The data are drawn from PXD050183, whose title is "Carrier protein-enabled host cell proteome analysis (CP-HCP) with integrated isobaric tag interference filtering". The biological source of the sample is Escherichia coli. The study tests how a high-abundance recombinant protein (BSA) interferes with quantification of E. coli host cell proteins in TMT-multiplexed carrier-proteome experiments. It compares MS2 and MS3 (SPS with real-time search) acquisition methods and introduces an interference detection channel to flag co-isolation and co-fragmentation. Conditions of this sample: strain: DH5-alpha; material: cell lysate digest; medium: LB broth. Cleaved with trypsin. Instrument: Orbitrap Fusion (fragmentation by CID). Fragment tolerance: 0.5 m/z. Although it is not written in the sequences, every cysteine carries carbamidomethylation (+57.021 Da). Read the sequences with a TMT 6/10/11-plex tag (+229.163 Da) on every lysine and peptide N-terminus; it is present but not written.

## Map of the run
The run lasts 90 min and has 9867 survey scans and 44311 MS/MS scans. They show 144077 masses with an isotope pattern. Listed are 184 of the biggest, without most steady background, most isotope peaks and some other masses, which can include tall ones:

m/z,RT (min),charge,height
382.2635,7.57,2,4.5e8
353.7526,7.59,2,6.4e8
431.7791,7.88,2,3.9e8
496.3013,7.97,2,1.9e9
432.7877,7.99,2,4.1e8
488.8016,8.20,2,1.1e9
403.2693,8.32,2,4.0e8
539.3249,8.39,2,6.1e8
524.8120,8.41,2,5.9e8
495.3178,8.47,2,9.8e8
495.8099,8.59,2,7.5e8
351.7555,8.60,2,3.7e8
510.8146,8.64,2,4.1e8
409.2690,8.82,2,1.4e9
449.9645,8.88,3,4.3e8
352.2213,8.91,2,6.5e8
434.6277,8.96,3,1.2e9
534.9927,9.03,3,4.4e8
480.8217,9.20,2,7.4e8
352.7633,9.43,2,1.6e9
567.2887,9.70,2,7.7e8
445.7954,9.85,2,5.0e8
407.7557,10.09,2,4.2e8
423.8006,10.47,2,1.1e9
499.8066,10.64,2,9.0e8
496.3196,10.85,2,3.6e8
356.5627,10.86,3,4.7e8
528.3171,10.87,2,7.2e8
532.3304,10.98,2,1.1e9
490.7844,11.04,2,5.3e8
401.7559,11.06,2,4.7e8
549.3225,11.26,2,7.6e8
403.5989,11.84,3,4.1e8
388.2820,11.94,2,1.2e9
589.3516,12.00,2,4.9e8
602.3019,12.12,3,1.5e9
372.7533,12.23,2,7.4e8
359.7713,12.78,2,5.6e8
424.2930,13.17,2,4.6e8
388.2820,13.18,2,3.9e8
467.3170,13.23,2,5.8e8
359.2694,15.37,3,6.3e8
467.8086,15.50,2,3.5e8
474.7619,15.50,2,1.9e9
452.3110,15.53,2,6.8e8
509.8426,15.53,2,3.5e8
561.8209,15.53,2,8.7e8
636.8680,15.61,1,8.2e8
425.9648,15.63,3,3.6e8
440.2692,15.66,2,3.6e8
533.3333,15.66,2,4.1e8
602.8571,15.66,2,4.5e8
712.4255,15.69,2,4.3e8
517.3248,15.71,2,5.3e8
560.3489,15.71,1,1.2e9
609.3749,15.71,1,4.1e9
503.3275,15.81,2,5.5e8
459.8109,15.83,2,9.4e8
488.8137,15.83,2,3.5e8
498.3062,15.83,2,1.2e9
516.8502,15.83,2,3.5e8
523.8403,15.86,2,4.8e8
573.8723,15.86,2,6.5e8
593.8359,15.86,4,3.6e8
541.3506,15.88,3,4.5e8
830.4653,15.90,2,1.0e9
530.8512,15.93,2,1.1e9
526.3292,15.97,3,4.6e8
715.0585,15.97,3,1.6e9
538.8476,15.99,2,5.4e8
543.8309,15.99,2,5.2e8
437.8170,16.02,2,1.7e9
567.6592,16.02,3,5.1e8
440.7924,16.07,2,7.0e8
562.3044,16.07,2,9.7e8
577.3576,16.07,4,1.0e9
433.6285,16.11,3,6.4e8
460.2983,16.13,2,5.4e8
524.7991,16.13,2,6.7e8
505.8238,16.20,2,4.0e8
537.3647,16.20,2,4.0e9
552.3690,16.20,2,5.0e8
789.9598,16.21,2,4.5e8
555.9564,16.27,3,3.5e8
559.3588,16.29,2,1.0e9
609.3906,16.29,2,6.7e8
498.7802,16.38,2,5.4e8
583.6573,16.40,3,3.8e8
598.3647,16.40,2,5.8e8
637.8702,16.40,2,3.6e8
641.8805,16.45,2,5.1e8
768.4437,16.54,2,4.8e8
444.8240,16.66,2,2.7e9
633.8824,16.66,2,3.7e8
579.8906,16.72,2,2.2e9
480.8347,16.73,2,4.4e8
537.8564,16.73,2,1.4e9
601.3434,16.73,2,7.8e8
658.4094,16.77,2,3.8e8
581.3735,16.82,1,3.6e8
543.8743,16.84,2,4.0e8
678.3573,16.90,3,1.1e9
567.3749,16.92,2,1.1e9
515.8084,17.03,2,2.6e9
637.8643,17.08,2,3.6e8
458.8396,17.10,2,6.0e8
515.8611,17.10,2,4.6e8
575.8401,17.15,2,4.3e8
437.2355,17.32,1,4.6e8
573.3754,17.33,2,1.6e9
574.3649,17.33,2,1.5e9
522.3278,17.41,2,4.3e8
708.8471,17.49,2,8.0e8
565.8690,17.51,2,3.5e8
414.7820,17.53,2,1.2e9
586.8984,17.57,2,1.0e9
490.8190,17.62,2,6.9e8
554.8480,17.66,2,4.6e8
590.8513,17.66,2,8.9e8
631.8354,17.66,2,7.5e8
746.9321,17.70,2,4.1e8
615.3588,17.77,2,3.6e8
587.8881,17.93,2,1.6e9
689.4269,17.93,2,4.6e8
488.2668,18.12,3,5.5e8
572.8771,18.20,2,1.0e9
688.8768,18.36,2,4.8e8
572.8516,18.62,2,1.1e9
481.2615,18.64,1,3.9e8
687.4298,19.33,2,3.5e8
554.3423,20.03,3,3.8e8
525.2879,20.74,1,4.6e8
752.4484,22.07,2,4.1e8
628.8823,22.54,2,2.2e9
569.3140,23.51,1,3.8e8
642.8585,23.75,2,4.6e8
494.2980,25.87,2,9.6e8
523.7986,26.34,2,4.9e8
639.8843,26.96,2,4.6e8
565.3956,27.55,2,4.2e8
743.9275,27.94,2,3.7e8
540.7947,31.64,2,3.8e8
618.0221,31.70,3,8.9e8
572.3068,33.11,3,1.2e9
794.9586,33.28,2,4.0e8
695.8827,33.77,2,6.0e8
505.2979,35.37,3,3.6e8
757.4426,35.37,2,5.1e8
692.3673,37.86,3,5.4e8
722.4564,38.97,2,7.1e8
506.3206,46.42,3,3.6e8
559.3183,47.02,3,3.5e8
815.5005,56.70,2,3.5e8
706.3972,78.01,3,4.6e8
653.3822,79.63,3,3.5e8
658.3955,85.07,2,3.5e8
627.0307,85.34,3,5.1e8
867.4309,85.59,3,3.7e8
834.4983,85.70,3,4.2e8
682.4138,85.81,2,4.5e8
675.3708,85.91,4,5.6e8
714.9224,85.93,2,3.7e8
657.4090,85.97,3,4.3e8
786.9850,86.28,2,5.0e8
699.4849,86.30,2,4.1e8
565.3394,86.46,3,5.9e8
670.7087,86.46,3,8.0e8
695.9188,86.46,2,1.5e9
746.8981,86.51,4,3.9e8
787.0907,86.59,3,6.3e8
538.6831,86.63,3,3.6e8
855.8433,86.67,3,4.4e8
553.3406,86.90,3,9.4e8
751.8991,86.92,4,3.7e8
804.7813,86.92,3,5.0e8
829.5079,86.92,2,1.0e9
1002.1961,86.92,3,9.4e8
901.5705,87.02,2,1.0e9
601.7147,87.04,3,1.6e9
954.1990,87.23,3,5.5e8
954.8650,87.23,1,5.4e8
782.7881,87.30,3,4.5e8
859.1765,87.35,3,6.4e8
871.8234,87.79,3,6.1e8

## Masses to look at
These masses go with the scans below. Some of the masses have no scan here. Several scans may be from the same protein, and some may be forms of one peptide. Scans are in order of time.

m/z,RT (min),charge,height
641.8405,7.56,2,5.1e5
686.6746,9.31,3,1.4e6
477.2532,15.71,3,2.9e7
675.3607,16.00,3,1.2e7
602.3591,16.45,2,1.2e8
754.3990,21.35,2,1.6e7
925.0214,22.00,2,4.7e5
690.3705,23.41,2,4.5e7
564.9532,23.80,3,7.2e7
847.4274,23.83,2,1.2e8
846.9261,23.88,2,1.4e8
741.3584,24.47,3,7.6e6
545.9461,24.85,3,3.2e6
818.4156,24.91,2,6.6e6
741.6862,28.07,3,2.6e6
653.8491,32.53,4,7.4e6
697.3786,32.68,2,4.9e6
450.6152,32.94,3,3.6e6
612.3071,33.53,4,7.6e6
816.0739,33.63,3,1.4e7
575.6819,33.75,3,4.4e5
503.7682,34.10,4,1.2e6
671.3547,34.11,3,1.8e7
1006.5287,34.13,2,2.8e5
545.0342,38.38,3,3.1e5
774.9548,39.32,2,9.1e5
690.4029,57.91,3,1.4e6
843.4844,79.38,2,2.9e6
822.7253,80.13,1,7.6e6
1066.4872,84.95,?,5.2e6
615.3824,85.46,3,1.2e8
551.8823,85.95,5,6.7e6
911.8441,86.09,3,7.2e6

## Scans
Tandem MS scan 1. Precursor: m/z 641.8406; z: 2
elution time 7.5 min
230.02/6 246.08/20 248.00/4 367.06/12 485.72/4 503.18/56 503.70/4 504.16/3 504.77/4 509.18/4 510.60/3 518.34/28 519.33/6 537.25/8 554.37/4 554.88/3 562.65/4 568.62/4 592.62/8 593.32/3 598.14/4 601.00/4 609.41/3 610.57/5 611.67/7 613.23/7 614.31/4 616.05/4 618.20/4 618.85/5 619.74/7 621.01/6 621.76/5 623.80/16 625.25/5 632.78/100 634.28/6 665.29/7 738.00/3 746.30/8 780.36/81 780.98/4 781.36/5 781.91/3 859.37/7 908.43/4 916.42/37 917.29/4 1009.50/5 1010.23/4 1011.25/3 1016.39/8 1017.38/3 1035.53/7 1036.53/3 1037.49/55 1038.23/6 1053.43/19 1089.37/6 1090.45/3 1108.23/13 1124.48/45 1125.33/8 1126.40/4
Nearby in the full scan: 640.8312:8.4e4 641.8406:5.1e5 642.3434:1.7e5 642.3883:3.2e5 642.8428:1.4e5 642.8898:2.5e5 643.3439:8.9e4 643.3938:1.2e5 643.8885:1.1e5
What each peak is: 246.08 = y2 +AR | 503.18 = y4 +QE | 618.20 = y5 +D | 746.30 = y6 +Q | 859.37 = y7 +L | 916.42 = y8 +G | 367.06 = b1 +H | 537.25 = b3 +GL | 665.29 = b4 +Q | 780.36 = b5 +D | 908.43 = b6 +Q | 1037.49 = b7 +E | 509.18 = a3 | 1009.50 = a7 | 632.78 = p-H2O++ | 917.29 = y8 isotope
Top hit: HGLQDQEAR, firm
Source protein: a variant or close relative of Lysine--tRNA ligase, heat inducible (lysU, P0A8N6)

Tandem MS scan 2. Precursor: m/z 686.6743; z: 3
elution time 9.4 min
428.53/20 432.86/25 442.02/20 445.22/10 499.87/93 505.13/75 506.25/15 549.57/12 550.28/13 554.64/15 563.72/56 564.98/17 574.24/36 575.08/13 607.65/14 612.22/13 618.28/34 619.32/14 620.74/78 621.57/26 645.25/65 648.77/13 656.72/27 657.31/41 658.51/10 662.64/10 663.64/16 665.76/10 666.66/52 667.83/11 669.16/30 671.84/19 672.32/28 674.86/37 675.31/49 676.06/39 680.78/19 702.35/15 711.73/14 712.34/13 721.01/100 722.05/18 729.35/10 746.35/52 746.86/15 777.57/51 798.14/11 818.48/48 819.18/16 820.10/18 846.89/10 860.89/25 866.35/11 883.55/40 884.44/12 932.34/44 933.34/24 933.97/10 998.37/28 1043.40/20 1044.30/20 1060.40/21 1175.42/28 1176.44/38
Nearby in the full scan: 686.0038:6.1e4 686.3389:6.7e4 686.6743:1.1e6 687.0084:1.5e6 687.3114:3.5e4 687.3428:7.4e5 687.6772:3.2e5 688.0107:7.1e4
What each peak is: 505.13 = y5 | 618.28 = y6 +L | 818.48 = y8 +EA | 932.34 = y9 +N | 1060.40 = y10 +Q | 1175.42 = y11 +D | 657.31 = y12++ +H | 445.22 = b2 +NT | 574.24 = b3 +E | 645.25 = b4 +A | 746.35 = b5 +T | 883.55 = b6 +H | 998.37 = b7 +D | 499.87 = b7++ | 563.72 = b8++ +Q | 620.74 = b9++ +N | 721.01 = b11++ +EA | 777.57 = b12++ +L | 672.32 = y7-NH3 | 729.35 = b5-NH3 | 866.35 = b6-NH3 | 680.78 = p-H2O+++ | 506.25 = y5 isotope | 575.08 = b3 isotope | 619.32 = y6 isotope | 884.44 = b6 isotope | 933.34 = y9 isotope
Top hit: NTEATHDQNEALTTGAR, firm
Source protein: Cytoskeleton protein RodZ (rodZ, Q7ABM8)

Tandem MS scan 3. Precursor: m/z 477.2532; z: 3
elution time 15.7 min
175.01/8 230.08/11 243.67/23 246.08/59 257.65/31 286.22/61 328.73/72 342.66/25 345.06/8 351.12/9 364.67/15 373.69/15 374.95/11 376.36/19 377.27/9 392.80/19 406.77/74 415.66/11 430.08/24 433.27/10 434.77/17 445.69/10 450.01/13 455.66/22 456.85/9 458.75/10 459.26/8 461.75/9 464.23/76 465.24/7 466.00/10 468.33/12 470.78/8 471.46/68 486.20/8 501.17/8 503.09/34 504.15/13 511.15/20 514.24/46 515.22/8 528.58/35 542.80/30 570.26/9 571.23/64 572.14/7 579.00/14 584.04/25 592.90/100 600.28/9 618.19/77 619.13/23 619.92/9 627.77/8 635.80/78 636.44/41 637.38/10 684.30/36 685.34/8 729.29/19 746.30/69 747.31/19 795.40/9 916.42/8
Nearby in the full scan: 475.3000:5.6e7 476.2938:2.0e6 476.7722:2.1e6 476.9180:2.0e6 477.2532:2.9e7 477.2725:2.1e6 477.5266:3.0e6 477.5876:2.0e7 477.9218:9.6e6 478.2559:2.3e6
Relative to scan 1, the neutral mass is about 147.07 Da heavier. Recurring here: that scan's y2, y4, y5, y6 and y8. Moved by the same mass: scan 1's b1 to 514.24 (b2 here), b3 to 684.30 (b4 here).
What each peak is: 175.01 = y1 +R | 246.08 = y2 +A | 503.09 = y4 +QE | 618.19 = y5 +D | 746.30 = y6 +Q | 373.69 = y6++ | 430.08 = y7++ +L | 916.42 = y8 +G | 458.75 = y8++ | 514.24 = b2 +FH | 257.65 = b2++ | 571.23 = b3 +G | 286.22 = b3++ | 684.30 = b4 +L | 342.66 = b4++ | 406.77 = b5++ +Q | 464.23 = b6++ +D | 528.58 = b7++ +Q | 592.90 = b8++ +E | 729.29 = y6-NH3 | 471.46 = p-H2O+++ | 504.15 = y4 isotope | 515.22 = b2 isotope | 572.14 = b3 isotope | 619.13 = y5 isotope | 685.34 = b4 isotope | 747.31 = y6 isotope
Top hit: FHGLQDQEAR, firm
Source protein: a variant or close relative of Lysine--tRNA ligase, heat inducible (lysU, P0A8N6)

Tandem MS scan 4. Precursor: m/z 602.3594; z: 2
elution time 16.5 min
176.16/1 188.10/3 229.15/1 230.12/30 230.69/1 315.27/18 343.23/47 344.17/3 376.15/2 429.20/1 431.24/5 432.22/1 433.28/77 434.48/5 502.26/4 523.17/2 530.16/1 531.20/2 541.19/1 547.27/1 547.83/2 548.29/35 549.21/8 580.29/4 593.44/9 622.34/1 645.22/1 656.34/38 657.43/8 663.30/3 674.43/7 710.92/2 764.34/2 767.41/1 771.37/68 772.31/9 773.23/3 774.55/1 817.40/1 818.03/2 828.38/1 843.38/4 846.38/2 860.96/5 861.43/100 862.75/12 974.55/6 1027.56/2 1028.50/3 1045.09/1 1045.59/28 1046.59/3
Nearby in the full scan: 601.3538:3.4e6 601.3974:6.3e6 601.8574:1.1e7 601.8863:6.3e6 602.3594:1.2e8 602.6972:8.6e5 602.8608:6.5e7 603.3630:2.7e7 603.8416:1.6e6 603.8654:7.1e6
What each peak is: 376.15 = y1 +K | 433.28 = y2 +G | 548.29 = y3 +D | 663.30 = y4 +D | 861.43 = y6 +PT | 431.24 = y6++ | 343.23 = b1 +I | 656.34 = b4 +PTD | 771.37 = b5 +D | 828.38 = b6 +G | 843.38 = y6-H2O | 315.27 = a1 | 593.44 = p-H2O++ | 434.48 = y2 isotope | 549.21 = y3 isotope | 657.43 = b4 isotope | 772.31 = b5 isotope
Top hit: IPTDDGK, fair

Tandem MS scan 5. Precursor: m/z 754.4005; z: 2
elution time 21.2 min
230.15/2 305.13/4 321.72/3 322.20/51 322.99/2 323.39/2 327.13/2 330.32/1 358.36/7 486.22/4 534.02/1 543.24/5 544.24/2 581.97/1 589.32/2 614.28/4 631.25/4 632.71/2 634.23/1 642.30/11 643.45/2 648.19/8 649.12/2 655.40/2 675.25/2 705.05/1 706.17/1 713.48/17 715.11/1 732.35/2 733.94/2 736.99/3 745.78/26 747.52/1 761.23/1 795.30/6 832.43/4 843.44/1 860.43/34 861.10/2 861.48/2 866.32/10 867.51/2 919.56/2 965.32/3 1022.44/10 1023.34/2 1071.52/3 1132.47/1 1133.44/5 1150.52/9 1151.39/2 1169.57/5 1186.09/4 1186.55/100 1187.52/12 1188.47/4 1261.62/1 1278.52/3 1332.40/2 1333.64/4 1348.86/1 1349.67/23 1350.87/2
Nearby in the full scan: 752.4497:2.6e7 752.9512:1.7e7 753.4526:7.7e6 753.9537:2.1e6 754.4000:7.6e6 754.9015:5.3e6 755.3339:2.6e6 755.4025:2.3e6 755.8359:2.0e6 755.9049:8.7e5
What each peak is: 322.20 = y2 +FR | 648.19 = y5 +PND | 795.30 = y6 +F | 866.32 = y7 +A | 965.32 = y8 +V | 1022.44 = y9 +G | 1150.52 = y10 +Q | 358.36 = b1 +Q | 486.22 = b2 +Q | 543.24 = b3 +G | 642.30 = b4 +V | 713.48 = b5 +A | 860.43 = b6 +F | 1071.52 = b8 +PN | 1186.55 = b9 +D | 1333.64 = b10 +F | 305.13 = y2-NH3 | 631.25 = y5-NH3 | 1133.44 = y10-NH3 | 1169.57 = b9-NH3 | 614.28 = a4 | 832.43 = a6 | 544.24 = b3 isotope | 643.45 = b4 isotope | 649.12 = y5 isotope | 867.51 = y7 isotope | 1023.34 = y9 isotope | 1151.39 = y10 isotope | 1187.52 = b9 isotope
Top hit: QQGVAFPNDFR, firm
Source protein: Lysine--tRNA ligase, heat inducible (lysU, P0A8N6)

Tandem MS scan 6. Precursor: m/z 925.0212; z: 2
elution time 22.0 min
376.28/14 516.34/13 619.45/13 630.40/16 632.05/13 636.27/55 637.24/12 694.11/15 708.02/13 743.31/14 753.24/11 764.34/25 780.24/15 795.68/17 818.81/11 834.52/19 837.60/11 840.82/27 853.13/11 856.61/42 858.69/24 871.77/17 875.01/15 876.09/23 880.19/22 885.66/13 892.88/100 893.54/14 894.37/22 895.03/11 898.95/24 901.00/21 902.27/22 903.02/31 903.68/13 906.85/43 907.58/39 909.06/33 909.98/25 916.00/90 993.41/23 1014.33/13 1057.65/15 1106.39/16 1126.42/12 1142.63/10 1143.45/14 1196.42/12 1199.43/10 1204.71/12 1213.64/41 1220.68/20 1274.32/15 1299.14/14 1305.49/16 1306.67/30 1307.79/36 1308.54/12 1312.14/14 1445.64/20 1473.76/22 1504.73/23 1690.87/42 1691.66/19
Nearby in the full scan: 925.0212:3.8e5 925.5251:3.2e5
What each peak is: 376.28 = y1 +K | 636.27 = y3 +PY | 892.88 = y6 +GQA | 993.41 = y7 +T | 1220.68 = y9 +NL | 1504.73 = y12 +GNL | 753.24 = y12++ | 516.34 = b3 +DGN | 743.31 = b5 +LN | 856.61 = b6 +L | 1142.63 = b9 +TGQ | 1213.64 = b10 +A | 1473.76 = b12 +PY | 619.45 = y3-NH3 | 916.00 = p-H2O++ | 637.24 = y3 isotope
Top hit: DGNLNLTGQAPYK, firm
Source protein: Cytoskeleton protein RodZ (rodZ, Q7ABM8)

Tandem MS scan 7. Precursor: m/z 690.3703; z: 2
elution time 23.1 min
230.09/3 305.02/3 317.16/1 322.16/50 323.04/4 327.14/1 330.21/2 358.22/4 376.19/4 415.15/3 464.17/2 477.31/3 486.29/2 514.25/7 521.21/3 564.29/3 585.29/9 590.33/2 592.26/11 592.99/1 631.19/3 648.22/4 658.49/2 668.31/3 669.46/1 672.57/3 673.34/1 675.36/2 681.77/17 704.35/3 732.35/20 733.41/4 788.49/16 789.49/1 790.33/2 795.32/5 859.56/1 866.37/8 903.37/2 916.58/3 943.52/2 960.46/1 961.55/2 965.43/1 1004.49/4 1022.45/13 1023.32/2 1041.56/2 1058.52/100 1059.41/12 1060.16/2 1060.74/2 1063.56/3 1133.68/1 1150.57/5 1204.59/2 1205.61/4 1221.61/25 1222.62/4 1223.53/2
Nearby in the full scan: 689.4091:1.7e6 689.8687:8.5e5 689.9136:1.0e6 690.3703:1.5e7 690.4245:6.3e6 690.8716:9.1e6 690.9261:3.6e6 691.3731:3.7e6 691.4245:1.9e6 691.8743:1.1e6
Relative to scan 5, the neutral mass is about 128.06 Da lighter. The peaks in common include scan 5's b1, y2, y5, y6, y7 and y9. Moved by the same mass: that scan's b3 to 415.15 (b2 here), b4 to 514.25 (b3 here), b5 to 585.29 (b4 here), b6 to 732.35 (b5 here), b9 to 1058.52 (b8 here).
What each peak is: 322.16 = y2 +FR | 648.22 = y5 +PND | 795.32 = y6 +F | 866.37 = y7 +A | 1022.45 = y9 +GV | 358.22 = b1 +Q | 415.15 = b2 +G | 514.25 = b3 +V | 585.29 = b4 +A | 732.35 = b5 +F | 1058.52 = b8 +PND | 1205.61 = b9 +F | 305.02 = y2-NH3 | 631.19 = y5-NH3 | 1004.49 = y9-H2O | 1041.56 = b8-NH3 | 704.35 = a5 | 733.41 = b5 isotope | 1023.32 = y9 isotope | 1059.41 = b8 isotope
Top hit: QGVAFPNDFR, firm
Source protein: Lysine--tRNA ligase, heat inducible (lysU, P0A8N6)

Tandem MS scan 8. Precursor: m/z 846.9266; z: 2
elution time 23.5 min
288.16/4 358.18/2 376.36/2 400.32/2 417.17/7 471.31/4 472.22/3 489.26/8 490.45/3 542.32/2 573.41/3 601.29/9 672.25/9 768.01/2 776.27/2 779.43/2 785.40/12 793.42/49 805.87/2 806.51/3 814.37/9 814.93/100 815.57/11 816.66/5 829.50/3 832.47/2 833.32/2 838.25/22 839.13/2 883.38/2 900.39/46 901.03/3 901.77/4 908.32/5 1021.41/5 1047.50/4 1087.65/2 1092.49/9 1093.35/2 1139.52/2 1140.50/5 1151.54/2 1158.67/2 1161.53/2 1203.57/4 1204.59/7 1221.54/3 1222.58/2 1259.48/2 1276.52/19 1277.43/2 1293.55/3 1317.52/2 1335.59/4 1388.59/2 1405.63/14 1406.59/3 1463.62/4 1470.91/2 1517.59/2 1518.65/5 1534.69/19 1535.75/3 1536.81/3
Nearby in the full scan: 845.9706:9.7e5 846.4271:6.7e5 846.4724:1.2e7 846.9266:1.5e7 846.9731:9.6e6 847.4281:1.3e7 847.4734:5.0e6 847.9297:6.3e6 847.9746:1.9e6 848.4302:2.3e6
What each peak is: 288.16 = y2 +LR | 417.17 = y3 +E | 793.42 = y6 +FND | 908.32 = y7 +D | 1021.41 = y8 +I | 1092.49 = y9 +A | 1221.54 = y10 +E | 1335.59 = y11 +N | 358.18 = b2 +GA | 472.22 = b3 +N | 601.29 = b4 +E | 672.25 = b5 +A | 785.40 = b6 +I | 900.39 = b7 +D | 1047.50 = b8 +F | 1161.53 = b9 +N | 1276.52 = b10 +D | 1405.63 = b11 +E | 1518.65 = b12 +L | 776.27 = y6-NH3 | 1203.57 = y10-H2O | 1204.59 = y10-NH3 | 1317.52 = y11-H2O | 883.38 = b7-NH3 | 1259.48 = b10-NH3 | 1093.35 = y9 isotope | 1222.58 = y10 isotope | 1277.43 = b10 isotope
Top hit: GANEAIDFNDELR, firm
Source protein: Lysine--tRNA ligase, heat inducible (lysU, P0A8N6)

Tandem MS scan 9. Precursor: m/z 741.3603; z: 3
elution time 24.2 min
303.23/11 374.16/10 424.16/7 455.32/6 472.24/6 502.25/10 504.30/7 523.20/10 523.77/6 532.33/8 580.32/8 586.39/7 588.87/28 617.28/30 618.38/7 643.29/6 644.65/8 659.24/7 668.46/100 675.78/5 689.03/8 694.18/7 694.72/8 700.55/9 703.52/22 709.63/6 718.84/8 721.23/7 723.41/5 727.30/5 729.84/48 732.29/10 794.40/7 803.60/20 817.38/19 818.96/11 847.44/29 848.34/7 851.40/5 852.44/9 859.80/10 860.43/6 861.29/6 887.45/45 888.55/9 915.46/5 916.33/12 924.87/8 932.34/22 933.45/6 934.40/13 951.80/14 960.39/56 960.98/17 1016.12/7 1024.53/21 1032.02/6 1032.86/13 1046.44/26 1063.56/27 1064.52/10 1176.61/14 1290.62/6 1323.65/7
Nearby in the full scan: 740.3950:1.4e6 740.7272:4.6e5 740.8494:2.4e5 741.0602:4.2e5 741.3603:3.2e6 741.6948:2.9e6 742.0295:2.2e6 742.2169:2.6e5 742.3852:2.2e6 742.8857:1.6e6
What each peak is: 303.23 = y2 +QR | 374.16 = y3 +A | 502.25 = y4 +Q | 617.28 = y5 +D | 817.38 = y7 +AE | 1046.44 = y9 +ND | 523.77 = y9++ | 472.24 = b2 +EI | 643.29 = b4 +GN | 934.40 = b7 +GFS | 1063.56 = b8 +E | 532.33 = b8++ | 1176.61 = b9 +L | 588.87 = b9++ | 1290.62 = b10 +N | 703.52 = b11++ +D | 803.60 = b13++ +AE | 924.87 = b15++ +DQ | 960.39 = b16++ +A | 1024.53 = b17++ +Q | 915.46 = y8-NH3 | 729.84 = b12-H2O++ | 794.40 = b13-H2O++ | 847.44 = b6 or y15++ | 932.34 = y8 or y17++ | 618.38 = y5 isotope | 1064.52 = b8 isotope
Top hit: EIGNGFSELNDAEDQAQR, firm
Source protein: a variant or close relative of Lysine--tRNA ligase, heat inducible (lysU, P0A8N6)

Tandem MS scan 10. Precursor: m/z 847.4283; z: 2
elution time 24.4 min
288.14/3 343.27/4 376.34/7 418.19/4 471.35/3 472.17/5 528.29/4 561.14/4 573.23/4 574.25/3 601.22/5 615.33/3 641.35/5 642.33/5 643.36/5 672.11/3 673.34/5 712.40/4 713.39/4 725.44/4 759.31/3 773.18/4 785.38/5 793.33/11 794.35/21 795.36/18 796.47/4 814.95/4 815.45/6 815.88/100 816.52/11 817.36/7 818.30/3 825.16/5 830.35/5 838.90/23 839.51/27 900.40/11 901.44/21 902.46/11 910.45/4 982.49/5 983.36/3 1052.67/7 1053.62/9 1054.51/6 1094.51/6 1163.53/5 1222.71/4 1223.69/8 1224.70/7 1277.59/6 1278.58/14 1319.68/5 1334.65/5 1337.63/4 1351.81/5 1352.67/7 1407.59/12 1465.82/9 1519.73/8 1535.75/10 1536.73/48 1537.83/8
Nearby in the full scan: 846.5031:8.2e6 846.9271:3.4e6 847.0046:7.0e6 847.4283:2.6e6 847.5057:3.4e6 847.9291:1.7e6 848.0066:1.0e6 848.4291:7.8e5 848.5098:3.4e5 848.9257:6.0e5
Against scan 8, the neutral mass is about 1.00 Da heavier. Recurring here: that scan's b3, b4, b6, b7 and y2.
What each peak is: 288.14 = y2 +LR | 794.35 = y6 | 1222.71 = y10 | 1407.59 = y12 +AN | 472.17 = b3 +GAN | 601.22 = b4 +E | 785.38 = b6 +AI | 900.40 = b7 +D | 1277.59 = b10 +FN[+0.9840]D | 1519.73 = b12 +EL | 1319.68 = y11-NH3 | 573.23 = a4
Top hit: GANEAIDFN[+0.9840]DELR, tentative
Source protein: Lysine--tRNA ligase, heat inducible (lysU, P0A8N6), if the peptide is right

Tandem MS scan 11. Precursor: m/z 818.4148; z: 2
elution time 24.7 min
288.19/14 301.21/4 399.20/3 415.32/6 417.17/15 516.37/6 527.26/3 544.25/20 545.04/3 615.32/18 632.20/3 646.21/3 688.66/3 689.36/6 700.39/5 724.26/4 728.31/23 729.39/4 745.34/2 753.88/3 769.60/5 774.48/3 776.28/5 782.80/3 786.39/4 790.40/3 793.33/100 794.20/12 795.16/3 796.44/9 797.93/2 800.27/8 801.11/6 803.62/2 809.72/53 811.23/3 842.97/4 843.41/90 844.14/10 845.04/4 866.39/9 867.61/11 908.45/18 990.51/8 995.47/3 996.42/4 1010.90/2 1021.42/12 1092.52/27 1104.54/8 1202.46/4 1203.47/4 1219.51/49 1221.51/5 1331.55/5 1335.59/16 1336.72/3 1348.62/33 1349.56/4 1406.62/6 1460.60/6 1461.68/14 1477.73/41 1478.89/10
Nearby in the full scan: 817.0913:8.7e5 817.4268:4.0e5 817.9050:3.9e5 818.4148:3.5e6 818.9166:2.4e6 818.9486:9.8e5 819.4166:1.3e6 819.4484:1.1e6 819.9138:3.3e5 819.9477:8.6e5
Against scan 8, this peptide measures about 57.02 Da lighter. Shared peaks include scan 8's y2, y3, y6, y7, y8, y9, y10 and y11. Shifted by that mass: that scan's b2 to 301.21 (b1 here), b3 to 415.32 (b2 here), b4 to 544.25 (b3 here), b5 to 615.32 (b4 here), b6 to 728.31 (b5 here).
What each peak is: 288.19 = y2 +LR | 417.17 = y3 +E | 646.21 = y5 +ND | 793.33 = y6 +F | 908.45 = y7 +D | 1021.42 = y8 +I | 1092.52 = y9 +A | 1221.51 = y10 +E | 1335.59 = y11 +N | 301.21 = b1 +A | 415.32 = b2 +N | 544.25 = b3 +E | 615.32 = b4 +A | 728.31 = b5 +I | 843.41 = b6 +D | 990.51 = b7 +F | 1104.54 = b8 +N | 1219.51 = b9 +D | 1348.62 = b10 +E | 1461.68 = b11 +L | 399.20 = y3-H2O | 776.28 = y6-NH3 | 527.26 = b3-NH3 | 1202.46 = b9-NH3 | 1331.55 = b10-NH3 | 516.37 = a3 | 700.39 = a5 | 809.72 = p-H2O++ | 729.39 = b5 isotope | 794.20 = y6 isotope | 1336.72 = y11 isotope | 1349.56 = b10 isotope
Top hit: ANEAIDFNDELR, firm
Source protein: Lysine--tRNA ligase, heat inducible (lysU, P0A8N6)

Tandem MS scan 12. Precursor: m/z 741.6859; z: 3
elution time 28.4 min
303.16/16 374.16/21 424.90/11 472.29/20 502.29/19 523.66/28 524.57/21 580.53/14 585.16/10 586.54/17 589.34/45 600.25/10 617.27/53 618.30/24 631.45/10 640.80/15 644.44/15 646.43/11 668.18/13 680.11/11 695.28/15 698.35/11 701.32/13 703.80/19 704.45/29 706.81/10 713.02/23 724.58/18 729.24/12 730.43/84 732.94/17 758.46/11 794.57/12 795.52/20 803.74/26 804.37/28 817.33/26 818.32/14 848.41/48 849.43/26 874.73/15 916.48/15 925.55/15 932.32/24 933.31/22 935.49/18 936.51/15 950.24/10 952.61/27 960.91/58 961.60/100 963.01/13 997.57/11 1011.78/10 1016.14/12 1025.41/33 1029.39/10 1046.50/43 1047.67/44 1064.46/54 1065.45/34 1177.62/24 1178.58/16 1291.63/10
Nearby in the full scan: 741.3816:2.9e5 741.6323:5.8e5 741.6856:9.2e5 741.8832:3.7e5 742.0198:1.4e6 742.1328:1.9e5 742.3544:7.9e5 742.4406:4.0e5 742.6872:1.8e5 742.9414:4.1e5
Against scan 9, this peptide measures about 0.98 Da heavier. Shared peaks include scan 9's b9++, b11++, y2, y3, y4, y5, y7 and y9++.
What each peak is: 303.16 = y2 +QR | 374.16 = y3 +A | 502.29 = y4 +Q | 617.27 = y5 +D | 817.33 = y7 +AE | 932.32 = y8 +D | 523.66 = y9++ +N | 472.29 = b2 +EI | 701.32 = b5 +GN[+0.9840]G | 848.41 = b6 +F | 935.49 = b7 +S | 1064.46 = b8 +E | 1177.62 = b9 +L | 589.34 = b9++ | 1291.63 = b10 +N | 646.43 = b10++ | 703.80 = b11++ +D | 804.37 = b13++ +AE | 925.55 = b15++ +DQ | 960.91 = b16++ +A | 1025.41 = b17++ +Q | 600.25 = y5-NH3 | 729.24 = y6-NH3 | 1029.39 = y9-NH3 | 730.43 = b12-H2O++ | 916.48 = b15-H2O++ | 1016.14 = b17-H2O++ | 580.53 = y10++ or b9-H2O++ | 1046.50 = y9 or b8-H2O | 618.30 = y5 isotope | 818.32 = y7 isotope | 849.43 = b6 isotope | 1065.45 = b8 isotope | 1178.58 = b9 isotope
Top hit: EIGN[+0.9840]GFSELNDAEDQAQR, good
Source protein: a variant or close relative of Lysine--tRNA ligase, heat inducible (lysU, P0A8N6)

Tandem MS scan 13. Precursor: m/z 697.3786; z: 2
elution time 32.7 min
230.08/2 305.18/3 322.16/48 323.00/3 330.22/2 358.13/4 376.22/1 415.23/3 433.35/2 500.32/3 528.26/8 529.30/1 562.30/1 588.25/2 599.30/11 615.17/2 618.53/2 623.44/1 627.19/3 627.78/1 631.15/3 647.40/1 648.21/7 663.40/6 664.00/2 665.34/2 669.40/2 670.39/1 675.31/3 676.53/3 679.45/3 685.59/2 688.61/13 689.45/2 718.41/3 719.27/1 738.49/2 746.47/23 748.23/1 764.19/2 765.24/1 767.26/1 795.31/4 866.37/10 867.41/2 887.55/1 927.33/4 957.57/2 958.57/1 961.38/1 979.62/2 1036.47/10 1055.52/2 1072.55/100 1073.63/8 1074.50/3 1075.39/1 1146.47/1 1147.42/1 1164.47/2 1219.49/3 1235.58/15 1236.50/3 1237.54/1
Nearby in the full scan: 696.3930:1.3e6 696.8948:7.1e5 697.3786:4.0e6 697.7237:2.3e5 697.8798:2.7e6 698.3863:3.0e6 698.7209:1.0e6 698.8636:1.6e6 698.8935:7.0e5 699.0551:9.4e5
What each peak is: 322.16 = y2 +FR | 648.21 = y5 +PND | 795.31 = y6 +F | 866.37 = y7 +A | 1036.47 = y9 +GI | 358.13 = b1 +Q | 415.23 = b2 +G | 528.26 = b3 +I | 599.30 = b4 +A | 746.47 = b5 +F | 1072.55 = b8 +PND | 1219.49 = b9 +F | 305.18 = y2-NH3 | 631.15 = y5-NH3 | 1055.52 = b8-NH3 | 330.22 = a1 | 500.32 = a3 | 718.41 = a5 | 688.61 = p-H2O++ | 529.30 = b3 isotope | 867.41 = y7 isotope | 1073.63 = b8 isotope
Top hit: QGIAFPNDFR, firm
Source protein: a variant or close relative of Lysine--tRNA ligase, heat inducible (lysU, P0A8N6)

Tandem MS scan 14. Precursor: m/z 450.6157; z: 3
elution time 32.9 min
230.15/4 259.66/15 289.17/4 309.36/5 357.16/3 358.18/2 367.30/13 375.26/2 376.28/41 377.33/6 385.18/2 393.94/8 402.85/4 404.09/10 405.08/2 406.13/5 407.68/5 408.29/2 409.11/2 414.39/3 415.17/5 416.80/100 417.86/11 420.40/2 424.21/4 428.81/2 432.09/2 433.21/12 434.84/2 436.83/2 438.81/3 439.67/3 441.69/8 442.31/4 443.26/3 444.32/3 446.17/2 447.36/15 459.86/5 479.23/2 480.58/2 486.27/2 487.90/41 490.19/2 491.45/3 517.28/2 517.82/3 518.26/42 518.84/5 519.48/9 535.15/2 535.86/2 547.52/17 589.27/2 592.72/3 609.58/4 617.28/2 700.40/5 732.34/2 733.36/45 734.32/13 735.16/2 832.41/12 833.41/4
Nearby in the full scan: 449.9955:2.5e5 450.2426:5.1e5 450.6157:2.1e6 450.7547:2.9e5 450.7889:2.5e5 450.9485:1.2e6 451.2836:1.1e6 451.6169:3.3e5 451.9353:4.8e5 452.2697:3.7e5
What each peak is: 376.28 = y1 +K | 447.36 = y2 +A | 518.26 = y3 +A | 259.66 = y3++ | 617.28 = y4 +V | 309.36 = y4++ | 490.19 = b2 +FL | 733.36 = b4 +DQ | 367.30 = b4++ | 832.41 = b5 +V | 416.80 = b5++ | 734.32 = b4 isotope | 833.41 = b5 isotope
Top hit: FLDQVAAK, firm
Source protein: a variant or close relative of Lysine--tRNA ligase, heat inducible (lysU, P0A8N6)

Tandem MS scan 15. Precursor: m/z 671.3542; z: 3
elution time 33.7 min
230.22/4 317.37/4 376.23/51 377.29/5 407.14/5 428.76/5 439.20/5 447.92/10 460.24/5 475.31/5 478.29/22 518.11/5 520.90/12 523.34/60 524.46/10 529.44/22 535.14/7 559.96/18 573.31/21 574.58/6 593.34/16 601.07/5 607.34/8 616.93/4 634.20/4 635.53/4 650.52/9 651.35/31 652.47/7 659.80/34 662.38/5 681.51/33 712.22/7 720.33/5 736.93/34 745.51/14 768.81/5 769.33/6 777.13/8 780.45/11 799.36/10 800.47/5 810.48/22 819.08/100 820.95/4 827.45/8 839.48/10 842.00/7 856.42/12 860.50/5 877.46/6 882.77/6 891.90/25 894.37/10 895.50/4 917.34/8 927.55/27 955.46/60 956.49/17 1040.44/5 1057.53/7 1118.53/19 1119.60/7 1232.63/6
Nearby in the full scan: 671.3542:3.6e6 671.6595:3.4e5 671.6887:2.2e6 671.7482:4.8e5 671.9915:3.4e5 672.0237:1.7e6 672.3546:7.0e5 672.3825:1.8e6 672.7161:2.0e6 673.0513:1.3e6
What each peak is: 376.23 = y1 +K | 523.34 = y2 +F | 651.35 = y3 +Q | 780.45 = y4 +E | 894.37 = y5 +N | 447.92 = y5++ | 1057.53 = y6 +Y | 529.44 = y6++ | 607.34 = y8++ +GV | 720.33 = y10++ +PE | 777.13 = y11++ +L | 460.24 = b2 +DD | 573.31 = b3 +L | 799.36 = b5 +PE | 856.42 = b6 +G | 428.76 = b6++ | 955.46 = b7 +V | 478.29 = b7++ | 1118.53 = b8 +Y | 559.96 = b8++ | 1232.63 = b9 +N | 616.93 = b9++ | 681.51 = b10++ +E | 745.51 = b11++ +Q | 819.08 = b12++ +F | 877.46 = y5-NH3 | 377.29 = y1 isotope | 524.46 = y2 isotope | 652.47 = y3 isotope | 800.47 = b5 isotope | 895.50 = y5 isotope | 956.49 = b7 isotope | 1119.60 = b8 isotope
Top hit: DDLPEGVYNEQFK, firm
Source protein: a variant or close relative of Lysine--tRNA ligase, heat inducible (lysU, P0A8N6)

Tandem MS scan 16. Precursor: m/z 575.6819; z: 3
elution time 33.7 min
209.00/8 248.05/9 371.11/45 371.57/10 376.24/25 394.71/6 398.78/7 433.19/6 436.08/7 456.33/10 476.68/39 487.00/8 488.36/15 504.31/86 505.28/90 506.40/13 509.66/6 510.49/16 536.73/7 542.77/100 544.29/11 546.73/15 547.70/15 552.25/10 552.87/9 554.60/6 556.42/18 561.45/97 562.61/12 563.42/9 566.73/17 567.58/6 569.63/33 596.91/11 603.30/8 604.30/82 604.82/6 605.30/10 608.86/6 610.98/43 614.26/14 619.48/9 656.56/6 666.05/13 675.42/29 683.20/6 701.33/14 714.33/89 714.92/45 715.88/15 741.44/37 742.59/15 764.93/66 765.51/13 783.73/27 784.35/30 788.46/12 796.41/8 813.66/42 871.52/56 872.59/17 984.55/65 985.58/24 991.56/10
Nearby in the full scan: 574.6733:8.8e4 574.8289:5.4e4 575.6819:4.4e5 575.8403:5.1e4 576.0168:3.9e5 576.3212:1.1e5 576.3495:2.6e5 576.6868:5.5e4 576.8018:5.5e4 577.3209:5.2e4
What each peak is: 376.24 = y1 +K | 505.28 = y2 +E | 604.30 = y3 +V | 741.44 = y4 +H | 456.33 = y6++ +GI | 556.42 = y8++ +SI | 656.56 = y10++ +AE | 614.26 = b4 | 701.33 = b5 +S | 871.52 = b7 +IG | 436.08 = b7++ | 984.55 = b8 +I | 561.45 = b9++ +H | 610.98 = b10++ +V | 675.42 = b11++ +E | 796.41 = b6-H2O | 398.78 = b6-H2O++ | 552.25 = b9-H2O++ | 371.11 = y4++ or y8+++ | 569.63 = p-H2O+++ | 506.40 = y2 isotope | 742.59 = y4 isotope | 872.59 = b7 isotope | 985.58 = b8 isotope
Top hit: AIAESIGIHVEK, firm
Source protein: a variant or close relative of Lysine--tRNA ligase, heat inducible (lysU, P0A8N6)

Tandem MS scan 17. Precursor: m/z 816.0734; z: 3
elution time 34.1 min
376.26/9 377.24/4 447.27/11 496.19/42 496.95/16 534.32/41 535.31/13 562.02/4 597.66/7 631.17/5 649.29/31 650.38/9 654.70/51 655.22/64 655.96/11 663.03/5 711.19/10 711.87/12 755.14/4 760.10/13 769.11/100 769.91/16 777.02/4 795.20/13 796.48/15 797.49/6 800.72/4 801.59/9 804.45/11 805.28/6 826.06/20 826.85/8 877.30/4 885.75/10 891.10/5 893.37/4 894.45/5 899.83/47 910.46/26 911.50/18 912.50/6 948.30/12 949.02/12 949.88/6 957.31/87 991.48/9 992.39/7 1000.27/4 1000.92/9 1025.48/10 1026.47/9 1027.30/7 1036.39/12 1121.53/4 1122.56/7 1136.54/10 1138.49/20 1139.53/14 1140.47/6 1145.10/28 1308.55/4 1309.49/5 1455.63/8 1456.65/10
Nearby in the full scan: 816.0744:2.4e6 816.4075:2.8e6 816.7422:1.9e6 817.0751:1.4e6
What each peak is: 376.26 = y1 +K | 447.27 = y2 +A | 534.32 = y3 +S | 649.29 = y4 +D | 796.48 = y5 +F | 910.46 = y6 +N | 1025.48 = y7 +D | 1138.49 = y8 +L | 663.03 = y10++ +AD | 1455.63 = y11 +M | 991.48 = b6 | 496.19 = b6++ | 1122.56 = b7 +M | 562.02 = b7++ | 597.66 = b8++ +A | 1308.55 = b9 +D | 655.22 = b9++ | 711.19 = b10++ +L | 769.11 = b11++ +D | 826.06 = b12++ +N | 899.83 = b13++ +F | 957.31 = b14++ +D | 1000.92 = b15++ +S | 1036.39 = b16++ +A | 893.37 = y6-NH3 | 1121.53 = y8-NH3 | 777.02 = y12-H2O++ | 760.10 = b11-H2O++ | 535.31 = y3 isotope | 650.38 = y4 isotope | 797.49 = y5 isotope | 911.50 = y6 isotope | 1139.53 = y8 isotope
Top hit: YRPETDMADLDNFDSAK, firm
Source protein: a variant or close relative of Lysine--tRNA ligase, heat inducible (lysU, P0A8N6)

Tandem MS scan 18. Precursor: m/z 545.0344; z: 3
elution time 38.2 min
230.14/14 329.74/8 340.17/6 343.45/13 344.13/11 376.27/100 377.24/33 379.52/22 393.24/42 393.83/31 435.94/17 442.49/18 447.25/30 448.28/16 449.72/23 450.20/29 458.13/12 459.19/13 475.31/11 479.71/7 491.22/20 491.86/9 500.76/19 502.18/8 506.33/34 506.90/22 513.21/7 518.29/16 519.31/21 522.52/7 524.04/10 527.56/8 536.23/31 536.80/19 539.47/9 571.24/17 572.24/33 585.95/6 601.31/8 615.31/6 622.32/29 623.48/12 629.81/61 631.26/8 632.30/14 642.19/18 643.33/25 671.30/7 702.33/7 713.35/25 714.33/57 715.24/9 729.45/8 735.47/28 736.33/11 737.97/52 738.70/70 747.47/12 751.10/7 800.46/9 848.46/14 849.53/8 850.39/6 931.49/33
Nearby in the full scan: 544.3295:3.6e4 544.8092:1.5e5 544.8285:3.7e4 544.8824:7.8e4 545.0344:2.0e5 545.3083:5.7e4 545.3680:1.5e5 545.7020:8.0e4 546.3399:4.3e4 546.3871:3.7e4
What each peak is: 376.27 = y1 +K | 491.22 = y2 +D | 622.32 = y3 +M | 735.47 = y4 +L | 848.46 = y5 +I | 524.04 = y7++ +VV | 393.24 = b3++ +KVV | 450.20 = b4++ +I | 506.33 = b5++ +L | 572.24 = b6++ +M | 629.81 = b7++ +D | 377.24 = y1 isotope | 623.48 = y3 isotope | 736.33 = y4 isotope | 849.53 = y5 isotope
Top hit: KVVILMDK, firm
Source protein: Putative transposon gamma-delta 80.3 kDa protein (tnpX, Q00042)

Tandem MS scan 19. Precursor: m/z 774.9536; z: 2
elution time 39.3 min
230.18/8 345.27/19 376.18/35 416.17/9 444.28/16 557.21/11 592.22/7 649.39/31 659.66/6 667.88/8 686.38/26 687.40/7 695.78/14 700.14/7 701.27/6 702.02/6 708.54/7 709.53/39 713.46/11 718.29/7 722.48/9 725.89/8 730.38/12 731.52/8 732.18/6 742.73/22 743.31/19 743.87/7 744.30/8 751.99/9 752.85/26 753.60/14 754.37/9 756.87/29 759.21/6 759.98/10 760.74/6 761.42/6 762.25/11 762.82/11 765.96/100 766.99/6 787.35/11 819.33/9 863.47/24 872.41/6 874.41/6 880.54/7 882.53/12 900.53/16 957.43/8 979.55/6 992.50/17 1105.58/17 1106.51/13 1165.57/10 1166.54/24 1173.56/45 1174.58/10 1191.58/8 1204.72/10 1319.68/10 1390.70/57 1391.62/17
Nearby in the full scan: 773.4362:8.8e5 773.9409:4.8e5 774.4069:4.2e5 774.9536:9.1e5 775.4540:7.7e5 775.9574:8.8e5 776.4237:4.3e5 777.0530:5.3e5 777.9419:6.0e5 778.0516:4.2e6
What each peak is: 376.18 = y1 +K | 592.22 = y3 +TD | 649.39 = y4 +G | 863.47 = y6 +TL | 992.50 = y7 +E | 1105.58 = y8 +L | 1204.72 = y9 +V | 345.27 = b1 +D | 444.28 = b2 +V | 557.21 = b3 +L | 686.38 = b4 +E | 787.35 = b5 +T | 900.53 = b6 +L | 957.43 = b7 +G | 1173.56 = b9 +TD | 882.53 = b6-H2O | 416.17 = a2 | 765.96 = p-H2O++ | 687.40 = b4 isotope | 1106.51 = y8 isotope | 1174.58 = b9 isotope
Top hit: DVLETLGTDK, firm
Source protein: UPF0301 protein YqgE (yqgE, Q8XCW1)

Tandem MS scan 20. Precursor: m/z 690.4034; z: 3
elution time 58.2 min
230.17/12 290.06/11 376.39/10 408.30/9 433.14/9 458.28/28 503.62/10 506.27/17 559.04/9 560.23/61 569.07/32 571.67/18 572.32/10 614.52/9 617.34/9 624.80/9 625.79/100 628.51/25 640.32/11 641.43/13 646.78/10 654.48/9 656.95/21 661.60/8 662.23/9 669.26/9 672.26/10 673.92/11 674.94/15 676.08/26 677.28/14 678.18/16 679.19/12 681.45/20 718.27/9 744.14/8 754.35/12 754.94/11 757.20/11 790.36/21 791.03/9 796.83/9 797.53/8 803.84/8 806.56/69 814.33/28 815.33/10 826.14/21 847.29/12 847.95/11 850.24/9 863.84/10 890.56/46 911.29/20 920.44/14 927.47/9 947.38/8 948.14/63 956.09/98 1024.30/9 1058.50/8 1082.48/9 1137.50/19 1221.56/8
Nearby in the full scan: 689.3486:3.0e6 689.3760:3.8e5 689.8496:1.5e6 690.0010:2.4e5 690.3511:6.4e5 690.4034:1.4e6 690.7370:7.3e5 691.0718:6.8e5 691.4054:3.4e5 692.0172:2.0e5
What each peak is: 290.06 = y2 +DR | 757.20 = y7 | 814.33 = y8 +G | 927.47 = y9 +L | 1058.50 = y10 +M | 806.56 = y13++ +KPV | 863.84 = y14++ +D | 458.28 = b2 +LD | 506.27 = b5++ +KPV | 656.95 = b8++ +MLG | 790.36 = b11++ +GPL | 826.14 = b12++ +A | 890.56 = b13++ +E | 948.14 = b14++ +D | 815.33 = y8 isotope
Top hit: LDKPVMLGGPLAEDR, firm
Source protein: UPF0301 protein YqgE (yqgE, Q8XCW1)

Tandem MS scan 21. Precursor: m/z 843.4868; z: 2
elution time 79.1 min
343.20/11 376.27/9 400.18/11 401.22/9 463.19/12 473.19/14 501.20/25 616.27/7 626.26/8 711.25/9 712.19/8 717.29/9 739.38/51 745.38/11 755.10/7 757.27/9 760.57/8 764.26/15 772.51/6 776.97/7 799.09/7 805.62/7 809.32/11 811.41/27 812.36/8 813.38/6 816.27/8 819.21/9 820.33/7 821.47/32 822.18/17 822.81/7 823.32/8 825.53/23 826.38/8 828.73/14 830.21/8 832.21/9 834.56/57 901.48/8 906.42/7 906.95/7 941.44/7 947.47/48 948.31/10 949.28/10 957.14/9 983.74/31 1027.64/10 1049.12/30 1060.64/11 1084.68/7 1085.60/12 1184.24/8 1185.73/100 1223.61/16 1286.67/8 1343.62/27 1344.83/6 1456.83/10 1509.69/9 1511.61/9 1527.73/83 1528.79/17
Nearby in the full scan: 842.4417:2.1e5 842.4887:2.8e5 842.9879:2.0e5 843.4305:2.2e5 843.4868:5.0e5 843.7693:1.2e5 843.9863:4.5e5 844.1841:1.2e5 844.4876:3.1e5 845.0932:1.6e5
What each peak is: 376.27 = y1 +K | 463.19 = y2 +S | 626.26 = y3 +Y | 739.38 = y4 +L | 941.44 = y6 +SD | 1185.73 = y8 +PF | 1286.67 = y9 +T | 1343.62 = y10 +G | 343.20 = b1 +I | 400.18 = b2 +G | 501.20 = b3 +T | 745.38 = b5 +PF | 947.47 = b7 +SD | 1060.64 = b8 +L | 1223.61 = b9 +Y | 473.19 = a3 | 834.56 = p-H2O++ | 948.31 = b7 isotope
Top hit: IGTPFSDLYSK, firm
Source protein: Uncharacterized protein YfeY (yfeY, P76537)

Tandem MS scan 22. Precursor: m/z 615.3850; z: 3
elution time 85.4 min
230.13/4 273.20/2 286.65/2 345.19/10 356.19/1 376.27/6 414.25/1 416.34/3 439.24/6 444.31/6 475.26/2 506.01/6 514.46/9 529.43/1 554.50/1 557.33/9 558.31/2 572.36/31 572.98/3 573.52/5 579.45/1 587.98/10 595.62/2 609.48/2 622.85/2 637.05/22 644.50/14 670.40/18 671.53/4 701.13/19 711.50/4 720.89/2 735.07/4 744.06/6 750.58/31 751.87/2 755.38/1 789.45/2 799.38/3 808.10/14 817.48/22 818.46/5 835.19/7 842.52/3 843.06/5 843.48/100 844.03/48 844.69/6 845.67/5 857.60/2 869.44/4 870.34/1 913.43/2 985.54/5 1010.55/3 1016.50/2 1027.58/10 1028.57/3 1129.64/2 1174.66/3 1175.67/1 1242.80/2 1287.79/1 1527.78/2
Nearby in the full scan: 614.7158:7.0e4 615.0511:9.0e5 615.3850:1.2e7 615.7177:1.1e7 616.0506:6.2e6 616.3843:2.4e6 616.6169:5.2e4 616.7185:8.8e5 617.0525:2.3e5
What each peak is: 376.27 = y1 +K | 572.36 = y3 +PV | 286.65 = y3++ | 1027.58 = y7 | 514.46 = y7++ | 1174.66 = y8 +F | 587.98 = y8++ | 1287.79 = y9 +L | 644.50 = y9++ | 701.13 = y10++ +I | 750.58 = y11++ +V | 345.19 = b1 +D | 444.31 = b2 +V | 557.33 = b3 +I | 670.40 = b4 +L | 817.48 = b5 +F | 985.54 = b7 +PA | 637.05 = b9++ +MR | 735.07 = b11++ +PV | 711.50 = y4-NH3 | 842.52 = y5-NH3 | 1010.55 = y7-NH3 | 799.38 = b5-H2O | 416.34 = a2 | 609.48 = p-H2O+++ | 558.31 = b3 isotope | 671.53 = b4 isotope | 818.46 = b5 isotope | 1028.57 = y7 isotope | 1175.67 = y8 isotope
Top hit: DVILFPAMRPVK, firm
Source protein: a variant or close relative of Lysine--tRNA ligase, heat inducible (lysU, P0A8N6)

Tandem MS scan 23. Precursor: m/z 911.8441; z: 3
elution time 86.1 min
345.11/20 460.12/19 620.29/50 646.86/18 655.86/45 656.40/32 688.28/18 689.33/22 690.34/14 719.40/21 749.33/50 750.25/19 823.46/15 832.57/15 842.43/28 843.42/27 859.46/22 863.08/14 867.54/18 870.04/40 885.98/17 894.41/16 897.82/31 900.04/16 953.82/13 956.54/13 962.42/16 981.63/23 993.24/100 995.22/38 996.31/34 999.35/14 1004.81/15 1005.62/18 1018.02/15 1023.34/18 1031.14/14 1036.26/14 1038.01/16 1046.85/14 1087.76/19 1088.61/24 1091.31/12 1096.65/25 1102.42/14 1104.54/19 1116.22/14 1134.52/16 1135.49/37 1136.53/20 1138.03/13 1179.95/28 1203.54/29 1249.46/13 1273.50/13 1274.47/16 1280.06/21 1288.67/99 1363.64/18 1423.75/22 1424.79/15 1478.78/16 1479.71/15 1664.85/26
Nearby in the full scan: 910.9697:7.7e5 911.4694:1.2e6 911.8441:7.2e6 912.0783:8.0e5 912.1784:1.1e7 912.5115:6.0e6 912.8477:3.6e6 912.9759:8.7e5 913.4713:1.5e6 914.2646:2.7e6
What each peak is: 749.33 = y4 | 655.86 = y7++ +FGK | 870.04 = y11++ | 1038.01 = y14++ +YGD | 1138.03 = y16++ +VT | 460.12 = b2 +TE | 823.46 = b5 +VTY | 995.22 = b7 +GD | 1423.75 = b11 | 993.24 = b14++ +FGK | 1179.95 = b17++ +PFE | 750.25 = y4 isotope | 1424.79 = b11 isotope
Top hit: TEVTYGDVTLDFGKPFEK, good
Source protein: a variant or close relative of Lysine--tRNA ligase, heat inducible (lysU, P0A8N6)

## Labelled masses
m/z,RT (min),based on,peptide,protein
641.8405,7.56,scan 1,HGLQDQEAR,a variant or close relative of lysU
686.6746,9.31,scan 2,NTEATHDQNEALTTGAR,rodZ
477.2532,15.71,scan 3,FHGLQDQEAR,a variant or close relative of lysU
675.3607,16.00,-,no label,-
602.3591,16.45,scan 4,IPTDDGK (uncertain),-
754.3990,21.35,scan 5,QQGVAFPNDFR,lysU
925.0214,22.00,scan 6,DGNLNLTGQAPYK,rodZ
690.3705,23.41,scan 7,QGVAFPNDFR,lysU
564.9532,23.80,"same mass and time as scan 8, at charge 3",GANEAIDFNDELR,lysU
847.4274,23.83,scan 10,GANEAIDFN[+0.9840]DELR (uncertain),"lysU, if the peptide is right"
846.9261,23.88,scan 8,GANEAIDFNDELR,lysU
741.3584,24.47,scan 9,EIGNGFSELNDAEDQAQR,a variant or close relative of lysU
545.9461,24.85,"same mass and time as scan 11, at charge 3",ANEAIDFNDELR,lysU
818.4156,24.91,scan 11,ANEAIDFNDELR,lysU
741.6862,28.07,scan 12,EIGN[+0.9840]GFSELNDAEDQAQR,a variant or close relative of lysU
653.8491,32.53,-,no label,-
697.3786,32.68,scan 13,QGIAFPNDFR,a variant or close relative of lysU
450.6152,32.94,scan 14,FLDQVAAK,a variant or close relative of lysU
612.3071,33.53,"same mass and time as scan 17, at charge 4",YRPETDMADLDNFDSAK,a variant or close relative of lysU
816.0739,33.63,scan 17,YRPETDMADLDNFDSAK,a variant or close relative of lysU
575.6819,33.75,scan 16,AIAESIGIHVEK,a variant or close relative of lysU
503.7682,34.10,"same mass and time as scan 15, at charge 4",DDLPEGVYNEQFK,a variant or close relative of lysU
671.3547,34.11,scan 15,DDLPEGVYNEQFK,a variant or close relative of lysU
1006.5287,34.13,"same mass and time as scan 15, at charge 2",DDLPEGVYNEQFK,a variant or close relative of lysU
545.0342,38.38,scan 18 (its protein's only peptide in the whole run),KVVILMDK,tnpX (rests on one peptide)
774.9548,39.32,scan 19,DVLETLGTDK,yqgE
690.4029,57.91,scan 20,LDKPVMLGGPLAEDR,yqgE
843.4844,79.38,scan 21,IGTPFSDLYSK,yfeY
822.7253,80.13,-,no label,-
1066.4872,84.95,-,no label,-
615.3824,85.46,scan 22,DVILFPAMRPVK,a variant or close relative of lysU
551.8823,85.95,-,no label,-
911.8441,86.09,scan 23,TEVTYGDVTLDFGKPFEK,a variant or close relative of lysU

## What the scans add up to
- Scans 1, 3, 5, 7, 8, 9, 11, 12, 13, 14, 15, 16, 17, 22 and 23: 14 peptides of Lysine--tRNA ligase, heat inducible (lysU, P0A8N6) or of its close relatives. Scan 10 may belong here too.
- Scans 2 and 6: 2 peptides of Cytoskeleton protein RodZ (rodZ, Q7ABM8). These scans cover residues 2-18 and 283-295 of its 337 residues.
- Scans 19 and 20: 2 peptides of UPF0301 protein YqgE (yqgE, Q8XCW1). These scans cover residues 68-82 and 110-119 of its 187 residues.